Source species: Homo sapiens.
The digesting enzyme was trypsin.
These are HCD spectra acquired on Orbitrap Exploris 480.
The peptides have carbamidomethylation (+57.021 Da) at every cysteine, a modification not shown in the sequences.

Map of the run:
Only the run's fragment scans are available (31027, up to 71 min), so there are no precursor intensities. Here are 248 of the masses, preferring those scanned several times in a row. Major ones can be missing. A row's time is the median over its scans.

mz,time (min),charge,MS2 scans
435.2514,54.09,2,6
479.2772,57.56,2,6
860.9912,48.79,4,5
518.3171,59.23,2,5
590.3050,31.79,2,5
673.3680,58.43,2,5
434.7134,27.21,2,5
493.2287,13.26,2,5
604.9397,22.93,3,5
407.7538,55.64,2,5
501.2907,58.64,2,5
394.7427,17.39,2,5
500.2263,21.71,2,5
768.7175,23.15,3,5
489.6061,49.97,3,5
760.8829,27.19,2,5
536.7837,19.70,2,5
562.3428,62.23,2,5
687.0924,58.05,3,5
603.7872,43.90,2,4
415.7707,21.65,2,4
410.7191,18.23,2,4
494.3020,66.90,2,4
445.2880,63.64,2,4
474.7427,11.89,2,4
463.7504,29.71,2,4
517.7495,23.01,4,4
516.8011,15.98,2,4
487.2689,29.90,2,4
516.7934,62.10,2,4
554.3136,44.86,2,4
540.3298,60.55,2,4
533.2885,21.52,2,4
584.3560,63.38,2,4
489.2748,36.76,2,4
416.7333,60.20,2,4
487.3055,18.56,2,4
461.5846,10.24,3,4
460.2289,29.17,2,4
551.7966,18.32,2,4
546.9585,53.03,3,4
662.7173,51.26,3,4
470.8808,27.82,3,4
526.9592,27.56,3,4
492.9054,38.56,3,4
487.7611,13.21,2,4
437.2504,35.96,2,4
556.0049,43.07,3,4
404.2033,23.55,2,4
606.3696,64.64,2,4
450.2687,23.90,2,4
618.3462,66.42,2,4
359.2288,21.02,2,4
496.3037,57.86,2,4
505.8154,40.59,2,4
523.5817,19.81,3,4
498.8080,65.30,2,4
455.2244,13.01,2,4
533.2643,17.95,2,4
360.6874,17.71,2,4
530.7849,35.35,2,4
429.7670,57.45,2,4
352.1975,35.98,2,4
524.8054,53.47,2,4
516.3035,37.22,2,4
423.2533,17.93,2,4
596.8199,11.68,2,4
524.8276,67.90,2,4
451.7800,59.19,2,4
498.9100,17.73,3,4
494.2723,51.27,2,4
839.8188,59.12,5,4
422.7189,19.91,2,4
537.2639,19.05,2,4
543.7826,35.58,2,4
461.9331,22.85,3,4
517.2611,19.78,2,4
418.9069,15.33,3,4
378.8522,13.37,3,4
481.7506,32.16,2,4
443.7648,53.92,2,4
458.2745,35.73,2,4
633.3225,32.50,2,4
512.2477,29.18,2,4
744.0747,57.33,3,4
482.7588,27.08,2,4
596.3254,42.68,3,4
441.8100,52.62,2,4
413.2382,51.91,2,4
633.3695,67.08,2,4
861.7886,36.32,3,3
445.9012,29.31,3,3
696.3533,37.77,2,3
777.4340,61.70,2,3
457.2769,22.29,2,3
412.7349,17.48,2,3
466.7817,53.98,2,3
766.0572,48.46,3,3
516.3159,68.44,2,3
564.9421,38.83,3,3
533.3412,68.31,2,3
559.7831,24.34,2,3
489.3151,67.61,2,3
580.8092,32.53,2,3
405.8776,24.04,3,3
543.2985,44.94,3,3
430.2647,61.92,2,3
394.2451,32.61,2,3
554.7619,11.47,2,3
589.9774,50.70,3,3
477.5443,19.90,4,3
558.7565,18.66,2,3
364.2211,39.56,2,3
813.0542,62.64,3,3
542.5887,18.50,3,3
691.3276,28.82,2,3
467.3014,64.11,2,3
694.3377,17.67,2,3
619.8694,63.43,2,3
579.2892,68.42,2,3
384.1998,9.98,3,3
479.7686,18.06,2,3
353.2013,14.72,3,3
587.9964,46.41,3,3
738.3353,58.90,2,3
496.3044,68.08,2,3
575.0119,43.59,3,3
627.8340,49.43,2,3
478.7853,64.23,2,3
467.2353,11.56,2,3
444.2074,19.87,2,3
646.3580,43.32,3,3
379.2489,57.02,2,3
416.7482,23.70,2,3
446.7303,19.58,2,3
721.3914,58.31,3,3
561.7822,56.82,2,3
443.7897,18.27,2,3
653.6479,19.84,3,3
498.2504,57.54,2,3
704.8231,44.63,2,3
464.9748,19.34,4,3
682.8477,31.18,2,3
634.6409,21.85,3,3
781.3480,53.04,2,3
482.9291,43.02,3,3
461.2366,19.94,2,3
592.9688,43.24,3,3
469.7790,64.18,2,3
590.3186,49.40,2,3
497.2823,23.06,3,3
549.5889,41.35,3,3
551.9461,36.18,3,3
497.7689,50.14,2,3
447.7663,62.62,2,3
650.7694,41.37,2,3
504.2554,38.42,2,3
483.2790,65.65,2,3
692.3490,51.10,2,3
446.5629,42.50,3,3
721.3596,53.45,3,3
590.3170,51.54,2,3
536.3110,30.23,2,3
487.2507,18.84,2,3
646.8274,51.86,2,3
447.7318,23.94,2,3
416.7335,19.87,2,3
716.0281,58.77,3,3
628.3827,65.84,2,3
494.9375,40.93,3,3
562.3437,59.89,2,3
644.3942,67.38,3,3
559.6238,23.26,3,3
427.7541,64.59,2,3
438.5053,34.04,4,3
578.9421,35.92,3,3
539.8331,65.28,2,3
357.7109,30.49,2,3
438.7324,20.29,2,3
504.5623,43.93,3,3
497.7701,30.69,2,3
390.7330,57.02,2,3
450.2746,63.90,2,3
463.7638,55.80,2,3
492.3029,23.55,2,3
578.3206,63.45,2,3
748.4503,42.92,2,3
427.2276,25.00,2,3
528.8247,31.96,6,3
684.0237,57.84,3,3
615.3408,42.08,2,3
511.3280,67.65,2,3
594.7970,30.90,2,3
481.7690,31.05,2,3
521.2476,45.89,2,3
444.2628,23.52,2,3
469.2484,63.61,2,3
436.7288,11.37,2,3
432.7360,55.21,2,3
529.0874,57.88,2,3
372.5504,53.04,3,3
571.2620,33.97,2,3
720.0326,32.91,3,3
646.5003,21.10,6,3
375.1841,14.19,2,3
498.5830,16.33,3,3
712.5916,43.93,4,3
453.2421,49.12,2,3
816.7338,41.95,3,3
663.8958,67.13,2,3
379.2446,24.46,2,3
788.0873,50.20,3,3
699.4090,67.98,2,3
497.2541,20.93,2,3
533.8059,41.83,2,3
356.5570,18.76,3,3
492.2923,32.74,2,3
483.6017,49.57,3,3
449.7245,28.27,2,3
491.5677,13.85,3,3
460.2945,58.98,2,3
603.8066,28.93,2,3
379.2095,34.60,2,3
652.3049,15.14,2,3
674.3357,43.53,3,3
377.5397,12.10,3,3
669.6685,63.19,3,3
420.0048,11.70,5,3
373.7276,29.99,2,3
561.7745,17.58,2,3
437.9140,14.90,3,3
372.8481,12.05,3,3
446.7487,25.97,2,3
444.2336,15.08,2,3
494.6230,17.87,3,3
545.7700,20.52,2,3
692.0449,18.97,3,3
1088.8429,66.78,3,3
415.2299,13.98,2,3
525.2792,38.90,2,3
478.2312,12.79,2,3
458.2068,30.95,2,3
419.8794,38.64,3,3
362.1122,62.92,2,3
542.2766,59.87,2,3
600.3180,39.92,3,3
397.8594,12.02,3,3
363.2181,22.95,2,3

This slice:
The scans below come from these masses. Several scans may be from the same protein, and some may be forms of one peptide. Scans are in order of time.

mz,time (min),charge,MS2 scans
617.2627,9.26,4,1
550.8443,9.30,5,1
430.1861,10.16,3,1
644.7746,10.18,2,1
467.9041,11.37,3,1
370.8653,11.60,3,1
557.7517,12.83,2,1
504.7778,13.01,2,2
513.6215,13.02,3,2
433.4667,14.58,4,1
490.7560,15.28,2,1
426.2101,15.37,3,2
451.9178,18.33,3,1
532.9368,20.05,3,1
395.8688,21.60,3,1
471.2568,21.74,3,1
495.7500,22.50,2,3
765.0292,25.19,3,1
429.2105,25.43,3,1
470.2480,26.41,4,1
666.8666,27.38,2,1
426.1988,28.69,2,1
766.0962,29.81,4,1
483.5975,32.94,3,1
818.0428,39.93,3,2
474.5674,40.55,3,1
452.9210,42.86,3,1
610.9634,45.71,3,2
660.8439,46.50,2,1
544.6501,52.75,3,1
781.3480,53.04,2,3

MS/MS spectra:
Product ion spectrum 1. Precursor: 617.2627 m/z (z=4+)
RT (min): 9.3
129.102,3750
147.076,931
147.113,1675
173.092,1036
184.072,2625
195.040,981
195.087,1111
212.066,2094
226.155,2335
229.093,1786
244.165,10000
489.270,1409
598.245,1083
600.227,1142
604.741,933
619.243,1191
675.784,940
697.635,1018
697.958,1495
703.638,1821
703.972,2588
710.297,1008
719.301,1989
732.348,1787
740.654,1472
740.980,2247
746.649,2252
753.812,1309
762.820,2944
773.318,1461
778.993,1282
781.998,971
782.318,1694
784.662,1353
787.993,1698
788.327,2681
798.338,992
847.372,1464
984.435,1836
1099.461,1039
Call: NNENRENASSNHDHDDGASGTPK
Assignment confidence: 99%
Alternative assignments: none
Protein: Inhibitor of growth protein 1 (ING1, Q9UK53)
Fragment matches:
mz,ion
129.10,y1-H2O
147.11,y1
212.07,b2-NH3
226.16,y2-H2O
229.09,b2
244.17,y2
489.27,y5
675.78,y13++
703.64,y20+++
703.97,y20+++ isotope
710.30,y14-H2O++
719.30,y14++
732.35,y8
746.65,y21+++
753.81,y15-H2O++
762.82,y15++
784.66,y22+++
798.34,y16++
847.37,y9
984.44,y10
1099.46,y11

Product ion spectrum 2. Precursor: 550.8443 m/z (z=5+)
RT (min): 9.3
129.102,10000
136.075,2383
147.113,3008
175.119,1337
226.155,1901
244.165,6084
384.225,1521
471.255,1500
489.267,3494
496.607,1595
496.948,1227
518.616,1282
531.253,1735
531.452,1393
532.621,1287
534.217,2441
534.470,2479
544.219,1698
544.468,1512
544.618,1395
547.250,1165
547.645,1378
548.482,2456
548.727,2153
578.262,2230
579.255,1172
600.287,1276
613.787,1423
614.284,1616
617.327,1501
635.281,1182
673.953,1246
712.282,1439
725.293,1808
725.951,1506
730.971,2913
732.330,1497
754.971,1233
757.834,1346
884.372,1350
Relative to scan 1, the neutral mass is about 284.16 Da heavier. Recurring here: that scan's y1, y2 and y5.
Call: QRNNENRENASSNHDHDDGASGTPK
Assignment confidence: 90%
Alternative assignments: none
Protein: Inhibitor of growth protein 1 (ING1, Q9UK53)
Fragment matches:
mz,ion
129.10,y1-H2O
147.11,y1
226.16,y2-H2O
244.17,y2
384.23,y4-H2O
471.26,y5-H2O
489.27,y5
547.25,precursor-H2O^5
578.26,b9++
613.79,b10++
614.28,b10++ isotope
617.33,y7
635.28,b16+++
730.97,b19+++
757.83,b13++

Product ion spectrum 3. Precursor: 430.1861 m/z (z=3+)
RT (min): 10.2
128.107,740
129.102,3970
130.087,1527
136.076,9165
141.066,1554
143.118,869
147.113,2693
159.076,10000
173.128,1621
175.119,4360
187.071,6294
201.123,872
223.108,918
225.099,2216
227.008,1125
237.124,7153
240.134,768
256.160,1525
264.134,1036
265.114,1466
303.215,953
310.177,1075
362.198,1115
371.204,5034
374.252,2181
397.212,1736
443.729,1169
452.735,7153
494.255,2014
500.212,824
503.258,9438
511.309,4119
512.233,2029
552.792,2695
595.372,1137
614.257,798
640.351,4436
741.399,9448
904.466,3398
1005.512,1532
Call: SHTSSNYDSYK
Assignment confidence: 99%
Alternative assignments: none
Protein: Cyclin-dependent kinase 12 (CDK12, Q9NYV4)
Fragment matches:
mz,ion
129.10,y1-H2O
130.09,y1-NH3
136.08,imm Y
147.11,y1
225.10,b2
310.18,y2
397.21,y3
500.21,b5
512.23,y4
614.26,b6
Looks chimeric with: DAVTYTEHAKR, 3+, precursor 430.89. Ions: y1 175.12, b2 187.07, y2 303.22, y3 374.25, y4 511.31, y5 640.35, y6 741.40, y7 904.47, y8 1005.51

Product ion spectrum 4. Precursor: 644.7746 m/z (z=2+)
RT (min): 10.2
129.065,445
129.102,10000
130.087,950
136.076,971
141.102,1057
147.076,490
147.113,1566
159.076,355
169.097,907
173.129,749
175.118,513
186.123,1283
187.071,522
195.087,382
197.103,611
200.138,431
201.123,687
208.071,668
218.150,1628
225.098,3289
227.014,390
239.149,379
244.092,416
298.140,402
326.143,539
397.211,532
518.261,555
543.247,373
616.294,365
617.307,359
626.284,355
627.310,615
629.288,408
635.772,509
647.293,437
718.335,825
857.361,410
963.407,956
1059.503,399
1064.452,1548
Same neutral mass as scan 3, in a different charge state and at about the same time. Shared peaks include that scan's b2, y1 and y3.
Call: SHTSSNYDSYK
Assignment confidence: 90%
Alternative assignments: none
Protein: Cyclin-dependent kinase 12 (CDK12, Q9NYV4)
Fragment matches:
mz,ion
129.10,y1-H2O
130.09,y1-NH3
136.08,imm Y
147.11,y1
197.10,a2
225.10,b2
326.14,b3
397.21,y3
635.77,precursor-H2O++
963.41,y8
1064.45,y9

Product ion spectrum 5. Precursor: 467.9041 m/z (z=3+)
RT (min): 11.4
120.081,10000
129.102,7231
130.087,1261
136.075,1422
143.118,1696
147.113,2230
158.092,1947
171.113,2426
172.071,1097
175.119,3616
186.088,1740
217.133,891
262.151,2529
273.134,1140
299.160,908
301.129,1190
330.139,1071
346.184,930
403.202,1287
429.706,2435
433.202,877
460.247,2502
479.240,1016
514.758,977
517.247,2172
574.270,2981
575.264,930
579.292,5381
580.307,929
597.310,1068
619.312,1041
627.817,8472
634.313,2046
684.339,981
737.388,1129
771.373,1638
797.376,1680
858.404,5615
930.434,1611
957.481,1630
Call: FPARPGTTGGGGGGGR
Assignment confidence: 99%
Alternative assignments: none
Protein: Histone-lysine N-methyltransferase 2A (KMT2A, Q03164)
Fragment matches:
mz,ion
120.08,imm F
158.09,y1-NH3
172.07,int(GGG)
175.12,y1
217.13,a2
346.18,y4
403.20,y5
517.25,y7
574.27,y8
579.29,y14++
619.31,y15-NH3++
627.82,y15++
930.43,y12

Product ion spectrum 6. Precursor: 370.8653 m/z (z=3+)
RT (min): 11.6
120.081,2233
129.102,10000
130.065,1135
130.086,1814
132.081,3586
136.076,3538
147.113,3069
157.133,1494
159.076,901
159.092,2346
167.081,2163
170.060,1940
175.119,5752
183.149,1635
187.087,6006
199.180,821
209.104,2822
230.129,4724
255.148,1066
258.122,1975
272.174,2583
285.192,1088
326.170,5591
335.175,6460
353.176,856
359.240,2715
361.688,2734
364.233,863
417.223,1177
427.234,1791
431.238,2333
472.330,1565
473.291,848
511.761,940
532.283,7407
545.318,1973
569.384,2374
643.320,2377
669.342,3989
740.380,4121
Call: AWIAHTQQR
Assignment confidence: 99%
Alternative assignments: none
Protein: Reticulocalbin-3 (RCN3, Q96D15)
Fragment matches:
mz,ion
159.09,imm W
175.12,y1
209.10,int(AH)
230.13,a2
258.12,b2
326.17,y5-H2O++
335.18,y5++
361.69,y6-H2O++
427.23,y7++
431.24,y3
511.76,y8-NH3++
532.28,y4
669.34,y5
740.38,y6

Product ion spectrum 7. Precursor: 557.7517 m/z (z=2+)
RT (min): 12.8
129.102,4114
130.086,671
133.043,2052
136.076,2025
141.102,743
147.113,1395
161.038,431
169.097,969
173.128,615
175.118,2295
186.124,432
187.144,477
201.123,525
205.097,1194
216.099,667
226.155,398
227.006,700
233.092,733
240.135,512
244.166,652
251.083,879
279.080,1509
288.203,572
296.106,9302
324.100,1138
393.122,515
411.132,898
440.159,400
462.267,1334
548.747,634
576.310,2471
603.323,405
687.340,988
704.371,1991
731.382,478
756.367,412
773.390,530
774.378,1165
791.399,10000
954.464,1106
Call: CYSQNSSLR
Assignment confidence: 99%
Alternative assignments: none
Protein: Zinc finger protein 768 (ZNF768, Q9H5H4)
Fragment matches:
mz,ion
133.04,a1
136.08,imm Y
173.13,int(SL-CO)
175.12,y1
201.12,int(SL)
216.10,int(SQ)
288.20,y2
296.11,a2
324.10,b2
393.12,b3-H2O
411.13,b3
462.27,y4
548.75,precursor-H2O++
576.31,y5
687.34,y6-NH3
704.37,y6
773.39,y7-H2O
774.38,y7-NH3
791.40,y7
954.46,y8

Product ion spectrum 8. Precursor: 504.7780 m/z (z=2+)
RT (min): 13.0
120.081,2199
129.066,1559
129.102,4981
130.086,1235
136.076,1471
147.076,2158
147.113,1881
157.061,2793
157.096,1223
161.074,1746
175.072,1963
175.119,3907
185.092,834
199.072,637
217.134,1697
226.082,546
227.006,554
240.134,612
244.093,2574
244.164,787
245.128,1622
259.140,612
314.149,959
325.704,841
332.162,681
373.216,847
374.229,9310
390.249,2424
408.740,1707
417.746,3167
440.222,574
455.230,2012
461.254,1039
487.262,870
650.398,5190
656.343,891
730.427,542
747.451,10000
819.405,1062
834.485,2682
Call: SSSPFLSKR
Assignment confidence: 99%
Alternative assignments: none
Protein: Cyclin-dependent kinase 12 (CDK12, Q9NYV4)
Fragment matches:
mz,ion
120.08,imm F
147.08,a2
157.06,b2-H2O
157.10,int(SP-CO)
175.07,b2
175.12,y1
185.09,int(SP)
217.13,int(PF-CO)
244.09,b3-H2O
245.13,int(PF)
314.15,int(SPF-H2O)
325.70,y5++
332.16,int(SPF)
373.22,y3-NH3
374.23,y6++
390.25,y3
408.74,y7-H2O++
417.75,y7++
650.40,y5
730.43,y6-NH3
747.45,y6
834.49,y7

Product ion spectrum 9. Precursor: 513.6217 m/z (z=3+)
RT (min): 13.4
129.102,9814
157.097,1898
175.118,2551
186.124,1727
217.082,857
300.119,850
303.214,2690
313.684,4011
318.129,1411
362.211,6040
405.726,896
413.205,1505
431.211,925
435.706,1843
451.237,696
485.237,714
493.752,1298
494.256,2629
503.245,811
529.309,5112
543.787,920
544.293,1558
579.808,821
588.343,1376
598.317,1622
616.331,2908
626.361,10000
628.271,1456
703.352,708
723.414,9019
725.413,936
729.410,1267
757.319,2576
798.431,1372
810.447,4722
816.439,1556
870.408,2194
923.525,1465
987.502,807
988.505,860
Call: GKSETILSPPPEKR
Assignment confidence: 99%
Alternative assignments: none
Protein: Core histone macro-H2A.2 (MACROH2A2, Q9P0M6)
Fragment matches:
mz,ion
175.12,y1
186.12,b2
217.08,int(SE)
300.12,int(SET-H2O)
303.21,y2
313.68,y5++
318.13,int(SET)
362.21,y6++
405.73,y7++
431.21,int(SETI)
485.24,b5-H2O
503.25,b5
529.31,y4
598.32,b6-H2O
616.33,b6
626.36,y5
723.41,y6
729.41,b7
798.43,b8-H2O
810.45,y7
816.44,b8
923.53,y8

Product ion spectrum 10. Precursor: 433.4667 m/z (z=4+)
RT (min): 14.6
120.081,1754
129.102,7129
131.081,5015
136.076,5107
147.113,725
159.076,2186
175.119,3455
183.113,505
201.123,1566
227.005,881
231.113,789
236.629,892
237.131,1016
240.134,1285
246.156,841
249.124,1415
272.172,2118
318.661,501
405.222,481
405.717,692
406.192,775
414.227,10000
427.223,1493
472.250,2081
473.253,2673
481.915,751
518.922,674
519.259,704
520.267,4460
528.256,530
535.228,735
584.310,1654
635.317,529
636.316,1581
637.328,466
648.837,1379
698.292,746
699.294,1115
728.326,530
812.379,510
Call: SAEFEKPDPTRNPSR
Assignment confidence: 99%
Alternative assignments: none
Protein: Zinc finger CCHC domain-containing protein 17 (ZCCHC17, Q9NP64)
Fragment matches:
mz,ion
120.08,imm F
131.08,a2
159.08,b2
175.12,y1
405.22,y7-H2O++
405.72,y7-NH3++
414.23,y7++
481.92,y12+++
520.27,y9++
584.31,y10++
648.84,y11++

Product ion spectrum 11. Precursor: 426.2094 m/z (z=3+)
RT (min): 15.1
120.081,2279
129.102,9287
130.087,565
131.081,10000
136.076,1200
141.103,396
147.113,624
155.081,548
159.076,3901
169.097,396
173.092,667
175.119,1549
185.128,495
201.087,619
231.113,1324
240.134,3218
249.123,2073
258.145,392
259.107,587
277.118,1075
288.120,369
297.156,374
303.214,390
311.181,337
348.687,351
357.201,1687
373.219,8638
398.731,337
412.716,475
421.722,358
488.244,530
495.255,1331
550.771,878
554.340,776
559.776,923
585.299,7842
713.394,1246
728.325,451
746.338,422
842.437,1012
Compared with scan 10, this peptide measures about 454.23 Da lighter. Shared peaks include that scan's b2 and y1. Moved by the same mass, divided by the ion's charge: that scan's y10++ to 357.20 (y6++ here), y11++ to 421.72 (y7++ here).
Call: SAEFEKPDPTR
Assignment confidence: 99%
Alternative assignments: none
Protein: Zinc finger CCHC domain-containing protein 17 (ZCCHC17, Q9NP64)
Fragment matches:
mz,ion
120.08,imm F
131.08,a2
159.08,b2
173.09,int(AE-CO)
175.12,y1
201.09,int(AE)
240.13,int(EK-H2O)
249.12,int(EF-CO)
258.15,int(EK)
259.11,int(EF-H2O)
277.12,int(EF)
288.12,b3
348.69,y6-NH3++
357.20,y6++
373.22,y3
412.72,y7-H2O++
421.72,y7++
488.24,y4
495.26,y8++
550.77,y9-H2O++
559.78,y9++
585.30,y5
713.39,y6
842.44,y7

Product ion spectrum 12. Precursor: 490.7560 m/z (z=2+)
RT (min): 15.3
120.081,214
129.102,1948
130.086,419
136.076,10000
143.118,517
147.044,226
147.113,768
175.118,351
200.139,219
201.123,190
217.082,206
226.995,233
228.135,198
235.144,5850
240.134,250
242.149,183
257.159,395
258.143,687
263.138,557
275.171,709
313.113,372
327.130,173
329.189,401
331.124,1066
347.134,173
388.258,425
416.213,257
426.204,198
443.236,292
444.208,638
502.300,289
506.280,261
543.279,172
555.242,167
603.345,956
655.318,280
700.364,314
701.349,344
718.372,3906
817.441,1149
Call: YVDTNLQK
Assignment confidence: 99%
Alternative assignments: none
Protein: Mortality factor 4-like protein 1 (MORF4L1, Q9UBU8)
Fragment matches:
mz,ion
129.10,y1-H2O
130.09,y1-NH3
136.08,imm Y
147.11,y1
200.14,int(NL-CO)
217.08,int(DT)
228.14,int(NL)
235.14,a2
242.15,int(LQ)
257.16,y2-H2O
258.14,y2-NH3
263.14,b2
275.17,y2
313.11,int(DTN-H2O)
331.12,int(DTN)
388.26,y3
444.21,int(DTNL)
502.30,y4
603.35,y5
700.36,y6-H2O
701.35,y6-NH3
718.37,y6
817.44,y7

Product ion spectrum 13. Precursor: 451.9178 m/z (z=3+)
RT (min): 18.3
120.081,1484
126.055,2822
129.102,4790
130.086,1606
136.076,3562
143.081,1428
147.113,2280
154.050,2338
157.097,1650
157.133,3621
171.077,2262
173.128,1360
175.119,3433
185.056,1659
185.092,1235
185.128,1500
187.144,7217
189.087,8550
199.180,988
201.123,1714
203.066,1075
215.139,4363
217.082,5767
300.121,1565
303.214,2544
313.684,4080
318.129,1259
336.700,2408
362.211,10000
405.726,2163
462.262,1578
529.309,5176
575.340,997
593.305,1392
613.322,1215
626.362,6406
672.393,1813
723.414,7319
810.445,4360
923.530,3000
Relative to scan 9, the neutral mass is about 185.11 Da lighter. Recurring here: scan 9's y4, y5, y5++, y6, y6++, y7, y7++ and y8. Moved by the same mass: scan 9's b5 to 318.13 (b3 here).
Call: SETILSPPPEKR
Assignment confidence: 99%
Alternative assignments: none
Protein: Core histone macro-H2A.2 (MACROH2A2, Q9P0M6)
Fragment matches:
mz,ion
157.10,int(SP-CO)
173.13,int(LS-CO)
175.12,y1
185.09,int(SP)
187.14,int(TI-CO)
189.09,a2
201.12,int(LS)
215.14,int(TI)
217.08,b2
300.12,b3-H2O
303.21,y2
313.68,y5++
318.13,b3
362.21,y6++
405.73,y7++
529.31,y4
613.32,b6-H2O
626.36,y5
723.41,y6
810.45,y7
923.53,y8

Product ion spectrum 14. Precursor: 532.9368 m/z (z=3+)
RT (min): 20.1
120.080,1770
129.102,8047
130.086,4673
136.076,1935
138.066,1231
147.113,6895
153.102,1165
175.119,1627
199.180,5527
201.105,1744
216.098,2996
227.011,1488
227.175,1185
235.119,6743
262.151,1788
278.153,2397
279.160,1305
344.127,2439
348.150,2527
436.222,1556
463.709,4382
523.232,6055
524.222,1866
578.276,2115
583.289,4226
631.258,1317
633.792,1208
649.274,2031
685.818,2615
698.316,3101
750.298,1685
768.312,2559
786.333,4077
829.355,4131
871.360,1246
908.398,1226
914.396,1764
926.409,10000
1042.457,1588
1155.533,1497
Call: LLSQLQQHEEESR
Assignment confidence: 99%
Alternative assignments: none
Protein: Small ribosomal subunit protein mS31 (MRPS31, Q92665)
Fragment matches:
mz,ion
175.12,y1
199.18,a2
227.18,b2
262.15,y2
578.28,y9++
631.26,y5-H2O
633.79,y10-NH3++
649.27,y5
685.82,y11++
786.33,y6
914.40,y7
1042.46,y8
1155.53,y9

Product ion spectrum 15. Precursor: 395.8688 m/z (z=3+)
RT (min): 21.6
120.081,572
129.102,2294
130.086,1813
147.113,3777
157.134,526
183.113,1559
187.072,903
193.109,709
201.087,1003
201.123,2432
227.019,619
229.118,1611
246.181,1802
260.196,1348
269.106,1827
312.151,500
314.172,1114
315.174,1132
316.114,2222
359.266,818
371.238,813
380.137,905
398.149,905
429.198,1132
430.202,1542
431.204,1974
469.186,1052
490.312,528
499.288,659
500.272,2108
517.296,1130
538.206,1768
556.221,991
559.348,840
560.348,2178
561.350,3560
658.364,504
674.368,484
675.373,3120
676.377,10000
Call: HMEASLQELK
Assignment confidence: 99%
Alternative assignments: none
Protein: Insulin-like growth factor-binding protein 5 (IGFBP5, P24593)
Fragment matches:
mz,ion
129.10,y1-H2O
130.09,y1-NH3
147.11,y1
260.20,y2
269.11,b2
380.14,b3-H2O
398.15,b3
469.19,b4
499.29,y4-H2O
500.27,y4-NH3
517.30,y4
538.21,b5-H2O
556.22,b5

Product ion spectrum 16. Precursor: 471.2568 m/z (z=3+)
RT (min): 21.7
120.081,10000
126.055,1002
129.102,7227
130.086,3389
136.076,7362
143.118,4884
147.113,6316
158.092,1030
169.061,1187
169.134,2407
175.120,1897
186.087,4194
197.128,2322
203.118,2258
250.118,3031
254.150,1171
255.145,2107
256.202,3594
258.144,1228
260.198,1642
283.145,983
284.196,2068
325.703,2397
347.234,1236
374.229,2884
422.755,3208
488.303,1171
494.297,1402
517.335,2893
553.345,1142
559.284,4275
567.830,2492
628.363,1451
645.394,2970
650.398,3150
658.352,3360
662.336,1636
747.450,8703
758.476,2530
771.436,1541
Call: NYFNEKKDILK
Assignment confidence: 99%
Alternative assignments: none
Protein: Small ribosomal subunit protein mS31 (MRPS31, Q92665)
Fragment matches:
mz,ion
120.08,imm F
129.10,y1-H2O
130.09,y1-NH3
136.08,imm Y
147.11,y1
250.12,a2
260.20,y2
488.30,y4
494.30,y8++
567.83,y9++

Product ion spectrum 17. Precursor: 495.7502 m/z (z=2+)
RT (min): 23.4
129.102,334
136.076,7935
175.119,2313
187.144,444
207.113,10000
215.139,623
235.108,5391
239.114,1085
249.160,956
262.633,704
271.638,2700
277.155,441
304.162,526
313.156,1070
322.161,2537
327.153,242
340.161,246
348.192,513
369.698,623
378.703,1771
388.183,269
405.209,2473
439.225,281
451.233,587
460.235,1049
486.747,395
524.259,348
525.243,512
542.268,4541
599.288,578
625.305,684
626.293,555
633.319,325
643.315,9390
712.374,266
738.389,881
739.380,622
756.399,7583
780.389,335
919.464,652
Call: AYLTEHEK
Assignment confidence: 90%
Alternative assignments: none
Protein: Zinc finger protein 260 (ZNF260, Q3ZCT1)
Fragment matches:
mz,ion
136.08,imm Y
207.11,a2
235.11,b2
262.63,y4-H2O++
271.64,y4++
313.16,y5-H2O++
322.16,y5++
348.19,b3
369.70,y6-H2O++
378.70,y6++
451.23,y7-H2O++
460.24,y7++
486.75,precursor-H2O++
524.26,y4-H2O
525.24,y4-NH3
542.27,y4
625.31,y5-H2O
626.29,y5-NH3
643.32,y5
738.39,y6-H2O
739.38,y6-NH3
756.40,y6
919.46,y7

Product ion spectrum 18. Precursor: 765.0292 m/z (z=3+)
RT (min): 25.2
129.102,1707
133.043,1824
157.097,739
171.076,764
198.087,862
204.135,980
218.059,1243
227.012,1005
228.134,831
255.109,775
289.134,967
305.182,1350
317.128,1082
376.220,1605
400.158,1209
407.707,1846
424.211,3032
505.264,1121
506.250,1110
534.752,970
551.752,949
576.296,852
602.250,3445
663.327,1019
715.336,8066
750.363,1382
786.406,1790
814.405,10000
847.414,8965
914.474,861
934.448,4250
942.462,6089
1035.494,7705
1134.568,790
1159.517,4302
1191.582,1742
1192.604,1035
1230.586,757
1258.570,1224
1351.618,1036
Call: RQDSDLVQCGVTSPSSAEATGK
Assignment confidence: 99%
Alternative assignments: none
Protein: Chromobox protein homolog 8 (CBX8, Q9HC52)
Fragment matches:
mz,ion
129.10,y1-H2O
133.04,imm C(cam)
157.10,int(GV)
204.14,y2
218.06,int(CG)
228.13,int(VQ)
305.18,y3
317.13,int(CGV)
376.22,y4
407.71,b7++
424.21,y9++
505.26,y5
551.75,b9++
576.30,y6
602.25,b5
663.33,y7
715.34,b6
750.36,y8
786.41,a7
814.41,b7
847.41,y9
914.47,a8
934.45,y10
942.46,b8
1035.49,y11
1134.57,y12
1159.52,b10
1191.58,y13
1230.59,a11
1258.57,b11
1351.62,y14

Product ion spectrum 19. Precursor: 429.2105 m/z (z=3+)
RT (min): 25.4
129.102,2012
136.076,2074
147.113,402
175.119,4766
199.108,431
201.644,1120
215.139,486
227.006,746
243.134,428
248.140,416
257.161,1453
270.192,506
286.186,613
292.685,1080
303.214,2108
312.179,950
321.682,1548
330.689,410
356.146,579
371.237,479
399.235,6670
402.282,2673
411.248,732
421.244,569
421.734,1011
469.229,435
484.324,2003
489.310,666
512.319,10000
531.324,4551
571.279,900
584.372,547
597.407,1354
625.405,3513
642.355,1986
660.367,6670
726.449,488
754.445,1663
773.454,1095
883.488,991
Call: EEPLGSGMNPVR
Assignment confidence: 90%
Alternative assignments: none
Protein: Transcription factor COE3 (EBF3, Q9H4W6)
Fragment matches:
mz,ion
175.12,y1
257.16,y2-NH3
356.15,b3
371.24,y3
469.23,b4

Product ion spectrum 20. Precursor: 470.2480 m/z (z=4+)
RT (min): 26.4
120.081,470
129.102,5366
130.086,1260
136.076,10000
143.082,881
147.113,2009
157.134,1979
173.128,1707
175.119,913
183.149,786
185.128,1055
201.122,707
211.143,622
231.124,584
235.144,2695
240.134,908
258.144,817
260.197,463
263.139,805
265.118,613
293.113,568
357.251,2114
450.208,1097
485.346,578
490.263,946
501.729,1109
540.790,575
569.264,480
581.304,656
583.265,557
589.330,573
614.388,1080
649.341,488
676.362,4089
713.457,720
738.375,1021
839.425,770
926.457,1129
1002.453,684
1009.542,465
Call: SDKHLYEEYVEKPLK
Assignment confidence: 99%
Alternative assignments: none
Protein: Bromodomain-containing protein 7 (BRD7, Q9NPI1)
Fragment matches:
mz,ion
129.10,y1-H2O
130.09,y1-NH3
136.08,imm Y
147.11,y1
183.15,int(PL-CO)
211.14,int(PL)
235.14,int(YV-CO)
240.13,int(EK-H2O)
258.14,int(EK)
260.20,y2
263.14,int(YV)
265.12,int(YE-CO)
293.11,int(YE)
357.25,y3
450.21,b4-H2O
485.35,y4
501.73,b8++
581.30,b5
583.27,b9++
614.39,y5
649.34,y10++
713.46,y6
1002.45,b8

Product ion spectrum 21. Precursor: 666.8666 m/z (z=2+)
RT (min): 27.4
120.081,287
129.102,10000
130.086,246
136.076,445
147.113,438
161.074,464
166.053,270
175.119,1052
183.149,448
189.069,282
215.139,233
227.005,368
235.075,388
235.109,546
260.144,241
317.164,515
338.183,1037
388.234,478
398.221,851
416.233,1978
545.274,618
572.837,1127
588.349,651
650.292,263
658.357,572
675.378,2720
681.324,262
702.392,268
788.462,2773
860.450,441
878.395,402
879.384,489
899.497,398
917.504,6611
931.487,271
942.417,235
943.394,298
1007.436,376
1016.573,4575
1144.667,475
Call: GMKVELSTVNVR
Assignment confidence: 99%
Alternative assignments: none
Protein: Small ribosomal subunit protein mS31 (MRPS31, Q92665)
Fragment matches:
mz,ion
161.07,a2
175.12,y1
189.07,b2
260.14,int(MK)
317.16,b3
388.23,y3
398.22,b4-H2O
416.23,b4
545.27,b5
572.84,y10++
588.35,y5
658.36,b6
675.38,y6
788.46,y7
899.50,y8-H2O
917.50,y8
1016.57,y9
1144.67,y10

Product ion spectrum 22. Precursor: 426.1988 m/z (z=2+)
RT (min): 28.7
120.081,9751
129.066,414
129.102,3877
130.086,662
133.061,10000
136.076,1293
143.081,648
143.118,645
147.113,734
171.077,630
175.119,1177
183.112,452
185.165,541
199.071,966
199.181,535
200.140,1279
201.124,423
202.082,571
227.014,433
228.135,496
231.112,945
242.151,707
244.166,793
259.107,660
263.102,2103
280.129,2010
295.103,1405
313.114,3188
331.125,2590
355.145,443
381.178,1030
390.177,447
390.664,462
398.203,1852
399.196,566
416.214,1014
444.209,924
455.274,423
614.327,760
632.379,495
Call: ESNIQFN
Assignment confidence: 95%
Alternative assignments: none
Protein: Small ribosomal subunit protein mS31 (MRPS31, Q92665)
Fragment matches:
mz,ion
120.08,imm F
133.06,y1
199.07,b2-H2O
200.14,int(NI-CO)
202.08,int(SN)
228.14,int(NI)
242.15,int(IQ)
263.10,y2-NH3
280.13,y2
313.11,b3-H2O
331.13,b3
390.18,y3-H2O
416.21,a4
444.21,b4

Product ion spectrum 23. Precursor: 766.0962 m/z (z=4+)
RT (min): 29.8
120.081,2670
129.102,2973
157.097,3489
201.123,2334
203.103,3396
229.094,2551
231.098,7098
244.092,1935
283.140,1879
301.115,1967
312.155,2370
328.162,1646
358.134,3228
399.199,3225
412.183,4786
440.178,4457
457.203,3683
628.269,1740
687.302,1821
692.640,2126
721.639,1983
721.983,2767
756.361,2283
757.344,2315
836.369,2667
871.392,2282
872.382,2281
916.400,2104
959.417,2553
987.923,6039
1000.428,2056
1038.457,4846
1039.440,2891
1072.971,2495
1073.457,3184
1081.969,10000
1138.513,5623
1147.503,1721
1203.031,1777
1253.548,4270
Call: VGGNEVTELSTGSSGHDSSLFEDKNDHDK
Assignment confidence: 99%
Alternative assignments: none
Protein: Bromodomain-containing protein 7 (BRD7, Q9NPI1)
Fragment matches:
mz,ion
120.08,imm F
129.10,a2
157.10,b2
201.12,int(VT)
203.10,int(TE-CO)
229.09,int(GGN)
231.10,int(TE)
244.09,int(NE)
301.12,int(GNE)
328.16,b4
358.13,int(GGNE)
399.20,y3
440.18,b5-NH3
457.20,b5
628.27,y5
692.64,y19+++
721.64,y20+++
756.36,y6
871.39,y7
872.38,y15++
959.42,y17++
987.92,y18++
1000.43,y8
1038.46,y19++
1072.97,y20-H2O++
1073.46,y20-NH3++
1081.97,y20++
1138.51,y21++
1147.50,y9
1203.03,y22++
1253.55,y23++

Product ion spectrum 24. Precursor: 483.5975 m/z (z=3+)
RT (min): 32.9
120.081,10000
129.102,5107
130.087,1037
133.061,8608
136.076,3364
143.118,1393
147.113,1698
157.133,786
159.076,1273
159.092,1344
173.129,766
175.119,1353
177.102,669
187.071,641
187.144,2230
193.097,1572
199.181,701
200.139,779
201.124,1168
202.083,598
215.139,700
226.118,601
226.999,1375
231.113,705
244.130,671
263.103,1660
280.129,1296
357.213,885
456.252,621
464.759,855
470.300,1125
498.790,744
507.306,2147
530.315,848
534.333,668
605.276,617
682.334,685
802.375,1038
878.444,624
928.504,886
Relative to scan 22, the neutral mass is about 597.39 Da heavier. Recurring here: scan 22's y1 and y2. Shifted by that mass: scan 22's b3 to 928.50 (b8 here).
Call: KDILKESNIQFN
Assignment confidence: 99%
Alternative assignments: none
Protein: Small ribosomal subunit protein mS31 (MRPS31, Q92665)
Fragment matches:
mz,ion
120.08,imm F
133.06,y1
202.08,int(SN)
226.12,b2-H2O
244.13,b2
263.10,y2-NH3
280.13,y2
357.21,b3
456.25,b8-NH3++
464.76,b8++
470.30,b4
928.50,b8

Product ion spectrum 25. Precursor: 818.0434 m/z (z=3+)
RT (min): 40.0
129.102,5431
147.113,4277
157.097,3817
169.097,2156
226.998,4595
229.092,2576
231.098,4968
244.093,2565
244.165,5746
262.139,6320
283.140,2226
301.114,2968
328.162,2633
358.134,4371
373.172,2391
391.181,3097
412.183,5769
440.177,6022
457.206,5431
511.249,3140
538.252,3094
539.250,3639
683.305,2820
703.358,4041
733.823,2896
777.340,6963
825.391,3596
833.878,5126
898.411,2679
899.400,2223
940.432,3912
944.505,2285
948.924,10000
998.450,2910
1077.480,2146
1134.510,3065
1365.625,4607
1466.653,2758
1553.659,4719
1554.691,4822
Against scan 23, the neutral mass is about 609.25 Da lighter. The peaks in common include scan 23's b2, b4 and b5. Shifted by that mass, divided by the ion's charge: scan 23's y6 to 147.11 (y1 here), y7 to 262.14 (y2 here), y8 to 391.18 (y3 here), y9 to 538.25 (y4 here), y18++ to 683.31 (y13++ here).
Call: VGGNEVTELSTGSSGHDSSLFEDK
Assignment confidence: 99%
Alternative assignments: none
Protein: Bromodomain-containing protein 7 (BRD7, Q9NPI1)
Fragment matches:
mz,ion
129.10,a2
147.11,y1
157.10,b2
229.09,int(GGN)
231.10,int(TE)
244.09,int(NE)
262.14,y2
301.11,int(GNE)
328.16,b4
358.13,int(GGNE)
373.17,y3-H2O
391.18,y3
440.18,b5-NH3
457.21,b5
538.25,y4
539.25,y9++
683.31,y13++
733.82,y14++
777.34,y15++
825.39,y7
833.88,y16++
898.41,y17++
940.43,y8
948.92,y18++
998.45,y19++
1077.48,y9
1134.51,y10
1466.65,y14
1553.66,y15

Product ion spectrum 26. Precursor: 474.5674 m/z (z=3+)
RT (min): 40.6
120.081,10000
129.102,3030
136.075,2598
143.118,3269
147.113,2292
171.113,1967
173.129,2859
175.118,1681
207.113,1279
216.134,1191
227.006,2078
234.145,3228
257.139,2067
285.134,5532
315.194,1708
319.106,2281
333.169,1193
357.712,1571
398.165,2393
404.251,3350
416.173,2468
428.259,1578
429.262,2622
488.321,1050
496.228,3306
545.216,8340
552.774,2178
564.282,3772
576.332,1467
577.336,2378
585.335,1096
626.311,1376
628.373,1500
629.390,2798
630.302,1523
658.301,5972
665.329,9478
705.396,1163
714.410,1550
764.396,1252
Call: HFMELVTCGLSK
Assignment confidence: 99%
Alternative assignments: none
Protein: Small ribosomal subunit protein mS31 (MRPS31, Q92665)
Fragment matches:
mz,ion
120.08,imm F
129.10,y1-H2O
143.12,int(GL-CO)
147.11,y1
171.11,int(GL)
216.13,y2-H2O
234.15,y2
257.14,a2
285.13,b2
319.11,int(TCG)
333.17,y6++
398.17,b3-H2O
404.25,y4
416.17,b3
545.22,b4
564.28,y5
630.30,a5
658.30,b5
665.33,y6
764.40,y7

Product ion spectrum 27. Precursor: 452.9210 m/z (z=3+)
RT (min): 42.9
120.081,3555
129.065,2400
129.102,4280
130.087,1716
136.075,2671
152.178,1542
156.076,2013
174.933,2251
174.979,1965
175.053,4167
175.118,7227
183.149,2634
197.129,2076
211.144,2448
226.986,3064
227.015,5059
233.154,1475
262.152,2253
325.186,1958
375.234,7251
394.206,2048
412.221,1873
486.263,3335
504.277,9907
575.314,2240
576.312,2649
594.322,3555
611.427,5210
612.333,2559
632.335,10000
Call: LPLNSSLGAELSR
Assignment confidence: 99%
Alternative assignments: none
Protein: Cyclin-dependent kinase 12 (CDK12, Q9NYV4)
Fragment matches:
mz,ion
129.07,int(GA)
175.12,y1
183.15,a2
211.14,b2
262.15,y2
325.19,int(PLN)
375.23,y3
412.22,int(PLNS)
486.26,y4-H2O
504.28,y4
575.31,y5
594.32,b6-H2O
612.33,b6
632.34,y6

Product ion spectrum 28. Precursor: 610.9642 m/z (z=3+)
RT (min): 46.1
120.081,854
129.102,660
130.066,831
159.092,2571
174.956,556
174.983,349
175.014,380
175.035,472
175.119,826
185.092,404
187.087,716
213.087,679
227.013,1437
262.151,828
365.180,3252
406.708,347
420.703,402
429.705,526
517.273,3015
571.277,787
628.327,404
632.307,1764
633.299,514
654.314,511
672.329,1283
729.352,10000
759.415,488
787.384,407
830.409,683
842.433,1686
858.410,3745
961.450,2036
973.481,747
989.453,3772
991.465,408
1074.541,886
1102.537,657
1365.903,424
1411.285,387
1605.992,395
Call: LRGEDTWMLPDVNER
Assignment confidence: 99%
Alternative assignments: none
Protein: CWF19-like protein 2 (CWF19L2, Q2TBE0)
Fragment matches:
mz,ion
159.09,imm W
175.12,y1
185.09,int(PD-CO)
213.09,int(PD)
365.18,y6++
420.70,b7-H2O++
429.71,b7++
517.27,y4
571.28,b5
632.31,y5
654.31,b6-H2O
672.33,b6
729.35,y6
842.43,y7
858.41,b7
961.45,a8
973.48,y8
989.45,b8
1074.54,a9
1102.54,b9

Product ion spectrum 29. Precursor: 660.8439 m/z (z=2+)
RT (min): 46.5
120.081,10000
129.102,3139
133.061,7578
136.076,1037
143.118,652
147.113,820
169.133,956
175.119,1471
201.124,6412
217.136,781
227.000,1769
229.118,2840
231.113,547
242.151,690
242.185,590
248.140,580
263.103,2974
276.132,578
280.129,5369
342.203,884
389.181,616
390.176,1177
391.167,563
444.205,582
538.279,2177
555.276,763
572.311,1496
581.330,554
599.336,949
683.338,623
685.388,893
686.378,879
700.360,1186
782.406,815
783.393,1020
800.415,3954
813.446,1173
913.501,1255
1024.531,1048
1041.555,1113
Compared with scan 24, the neutral mass is about 128.10 Da lighter. Recurring here: that scan's y1 and y2. Shifted by that mass: scan 24's b3 to 229.12 (b2 here), b4 to 342.20 (b3 here), b8 to 800.42 (b7 here).
Call: DILKESNIQFN
Assignment confidence: 99%
Alternative assignments: none
Protein: Small ribosomal subunit protein mS31 (MRPS31, Q92665)
Fragment matches:
mz,ion
120.08,imm F
133.06,y1
201.12,a2
229.12,b2
242.15,int(IQ)
242.19,int(LK)
248.14,int(QF-CO)
263.10,y2-NH3
276.13,int(QF)
280.13,y2
342.20,b3
390.18,y3-H2O
444.21,int(ESNI)
538.28,y9-NH3++
581.33,b5-H2O
599.34,b5
686.38,b6
782.41,b7-H2O
783.39,b7-NH3
800.42,b7
913.50,b8
1024.53,b9-NH3
1041.56,b9

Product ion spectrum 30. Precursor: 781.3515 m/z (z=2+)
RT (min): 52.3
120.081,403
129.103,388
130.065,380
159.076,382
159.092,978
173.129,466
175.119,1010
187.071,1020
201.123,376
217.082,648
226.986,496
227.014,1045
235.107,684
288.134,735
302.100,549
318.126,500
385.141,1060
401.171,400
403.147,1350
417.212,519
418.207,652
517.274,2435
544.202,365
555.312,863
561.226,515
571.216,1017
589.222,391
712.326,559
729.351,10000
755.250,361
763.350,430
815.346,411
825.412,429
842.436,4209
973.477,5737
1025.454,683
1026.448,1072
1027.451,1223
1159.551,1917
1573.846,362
Relative to scan 28, this peptide measures about 269.18 Da lighter. The peaks in common include that scan's y1, y4, y6, y7 and y8. Shifted by that mass: scan 28's b5 to 302.10 (b3 here), b6 to 403.15 (b4 here), b7 to 589.22 (b5 here).
Call: GEDTWMLPDVNER
Assignment confidence: 99%
Alternative assignments: none
Protein: CWF19-like protein 2 (CWF19L2, Q2TBE0)
Fragment matches:
mz,ion
159.08,a2
159.09,imm W
175.12,y1
187.07,b2
217.08,int(DT)
288.13,int(TW)
302.10,b3
318.13,int(WM)
385.14,b4-H2O
401.17,y3-NH3
403.15,b4
418.21,y3
517.27,y4
571.22,b5-H2O
589.22,b5
712.33,y6-NH3
729.35,y6
815.35,b7-H2O
825.41,y7-NH3
842.44,y7
973.48,y8
1159.55,y9

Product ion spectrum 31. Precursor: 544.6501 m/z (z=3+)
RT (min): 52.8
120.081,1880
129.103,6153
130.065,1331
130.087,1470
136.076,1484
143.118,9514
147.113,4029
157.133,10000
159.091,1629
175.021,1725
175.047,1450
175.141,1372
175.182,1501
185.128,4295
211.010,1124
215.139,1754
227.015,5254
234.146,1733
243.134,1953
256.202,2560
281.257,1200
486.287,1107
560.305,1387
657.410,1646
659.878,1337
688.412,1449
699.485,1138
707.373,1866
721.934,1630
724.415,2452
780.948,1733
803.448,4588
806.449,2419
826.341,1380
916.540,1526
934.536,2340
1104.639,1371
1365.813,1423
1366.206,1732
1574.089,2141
Call: ALELTGLKVFGNEIK
Assignment confidence: 99%
Alternative assignments: none
Protein: Nucleolin (NCL, P19338)
Fragment matches:
mz,ion
120.08,imm F
129.10,y1-H2O
130.09,y1-NH3
147.11,y1
157.13,a2
185.13,b2
560.31,y5
707.37,y6
724.42,y13++
780.95,y14++
806.45,y7
934.54,y8
1104.64,y10

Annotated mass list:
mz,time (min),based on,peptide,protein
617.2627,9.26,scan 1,NNENRENASSNHDHDDGASGTPK,ING1
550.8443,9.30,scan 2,QRNNENRENASSNHDHDDGASGTPK,ING1
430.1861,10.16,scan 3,SHTSSNYDSYK,CDK12
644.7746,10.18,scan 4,SHTSSNYDSYK,CDK12
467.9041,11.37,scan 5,FPARPGTTGGGGGGGR,KMT2A
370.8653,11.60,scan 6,AWIAHTQQR,RCN3
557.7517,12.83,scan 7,CYSQNSSLR,ZNF768
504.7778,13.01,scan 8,SSSPFLSKR,CDK12
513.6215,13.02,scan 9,GKSETILSPPPEKR,MACROH2A2
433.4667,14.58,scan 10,SAEFEKPDPTRNPSR,ZCCHC17
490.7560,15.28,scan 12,YVDTNLQK,MORF4L1
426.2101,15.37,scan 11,SAEFEKPDPTR,ZCCHC17
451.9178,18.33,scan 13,SETILSPPPEKR,MACROH2A2
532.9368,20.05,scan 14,LLSQLQQHEEESR,MRPS31
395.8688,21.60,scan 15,HMEASLQELK,IGFBP5
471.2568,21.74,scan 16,NYFNEKKDILK,MRPS31
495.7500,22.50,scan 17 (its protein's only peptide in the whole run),AYLTEHEK,ZNF260 (rests on one peptide)
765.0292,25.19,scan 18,RQDSDLVQCGVTSPSSAEATGK,CBX8
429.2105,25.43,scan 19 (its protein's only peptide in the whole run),EEPLGSGMNPVR,EBF3 (rests on one peptide)
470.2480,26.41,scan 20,SDKHLYEEYVEKPLK,BRD7
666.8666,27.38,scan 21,GMKVELSTVNVR,MRPS31
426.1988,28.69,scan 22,ESNIQFN,MRPS31
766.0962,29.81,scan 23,VGGNEVTELSTGSSGHDSSLFEDKNDHDK,BRD7
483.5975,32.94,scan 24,KDILKESNIQFN,MRPS31
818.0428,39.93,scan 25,VGGNEVTELSTGSSGHDSSLFEDK,BRD7
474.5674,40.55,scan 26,HFMELVTCGLSK,MRPS31
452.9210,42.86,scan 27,LPLNSSLGAELSR,CDK12
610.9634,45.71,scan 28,LRGEDTWMLPDVNER,CWF19L2
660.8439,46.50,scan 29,DILKESNIQFN,MRPS31
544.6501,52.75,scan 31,ALELTGLKVFGNEIK,NCL
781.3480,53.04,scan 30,GEDTWMLPDVNER,CWF19L2

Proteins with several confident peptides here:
- Scans 1 and 2: 2 peptides of Inhibitor of growth protein 1 (ING1, Q9UK53). These scans cover residues 296-320 of its 422 residues.
- Scans 3, 4, 8 and 27: 3 peptides of Cyclin-dependent kinase 12 (CDK12, Q9NYV4). These scans cover residues 253-263, 332-340 and 389-401 of its 1490 residues.
- Scans 9 and 13: 2 peptides of Core histone macro-H2A.2 (MACROH2A2, Q9P0M6). These scans cover residues 122-135 of its 372 residues.
- Scans 10 and 11: 2 peptides of Zinc finger CCHC domain-containing protein 17 (ZCCHC17, Q9NP64). These scans cover residues 170-184 of its 241 residues.
- Scans 14, 16, 21, 22, 24, 26 and 29: 7 peptides of Small ribosomal subunit protein mS31 (MRPS31, Q92665). These scans cover residues 105-116, 177-189, 349-360 and 378-395 of its 395 residues.
- Scans 20, 23 and 25: 3 peptides of Bromodomain-containing protein 7 (BRD7, Q9NPI1). These scans cover residues 10-24 and 29-57 of its 651 residues.
- Scans 28 and 30: 2 peptides of CWF19-like protein 2 (CWF19L2, Q2TBE0). These scans cover residues 52-66 of its 894 residues.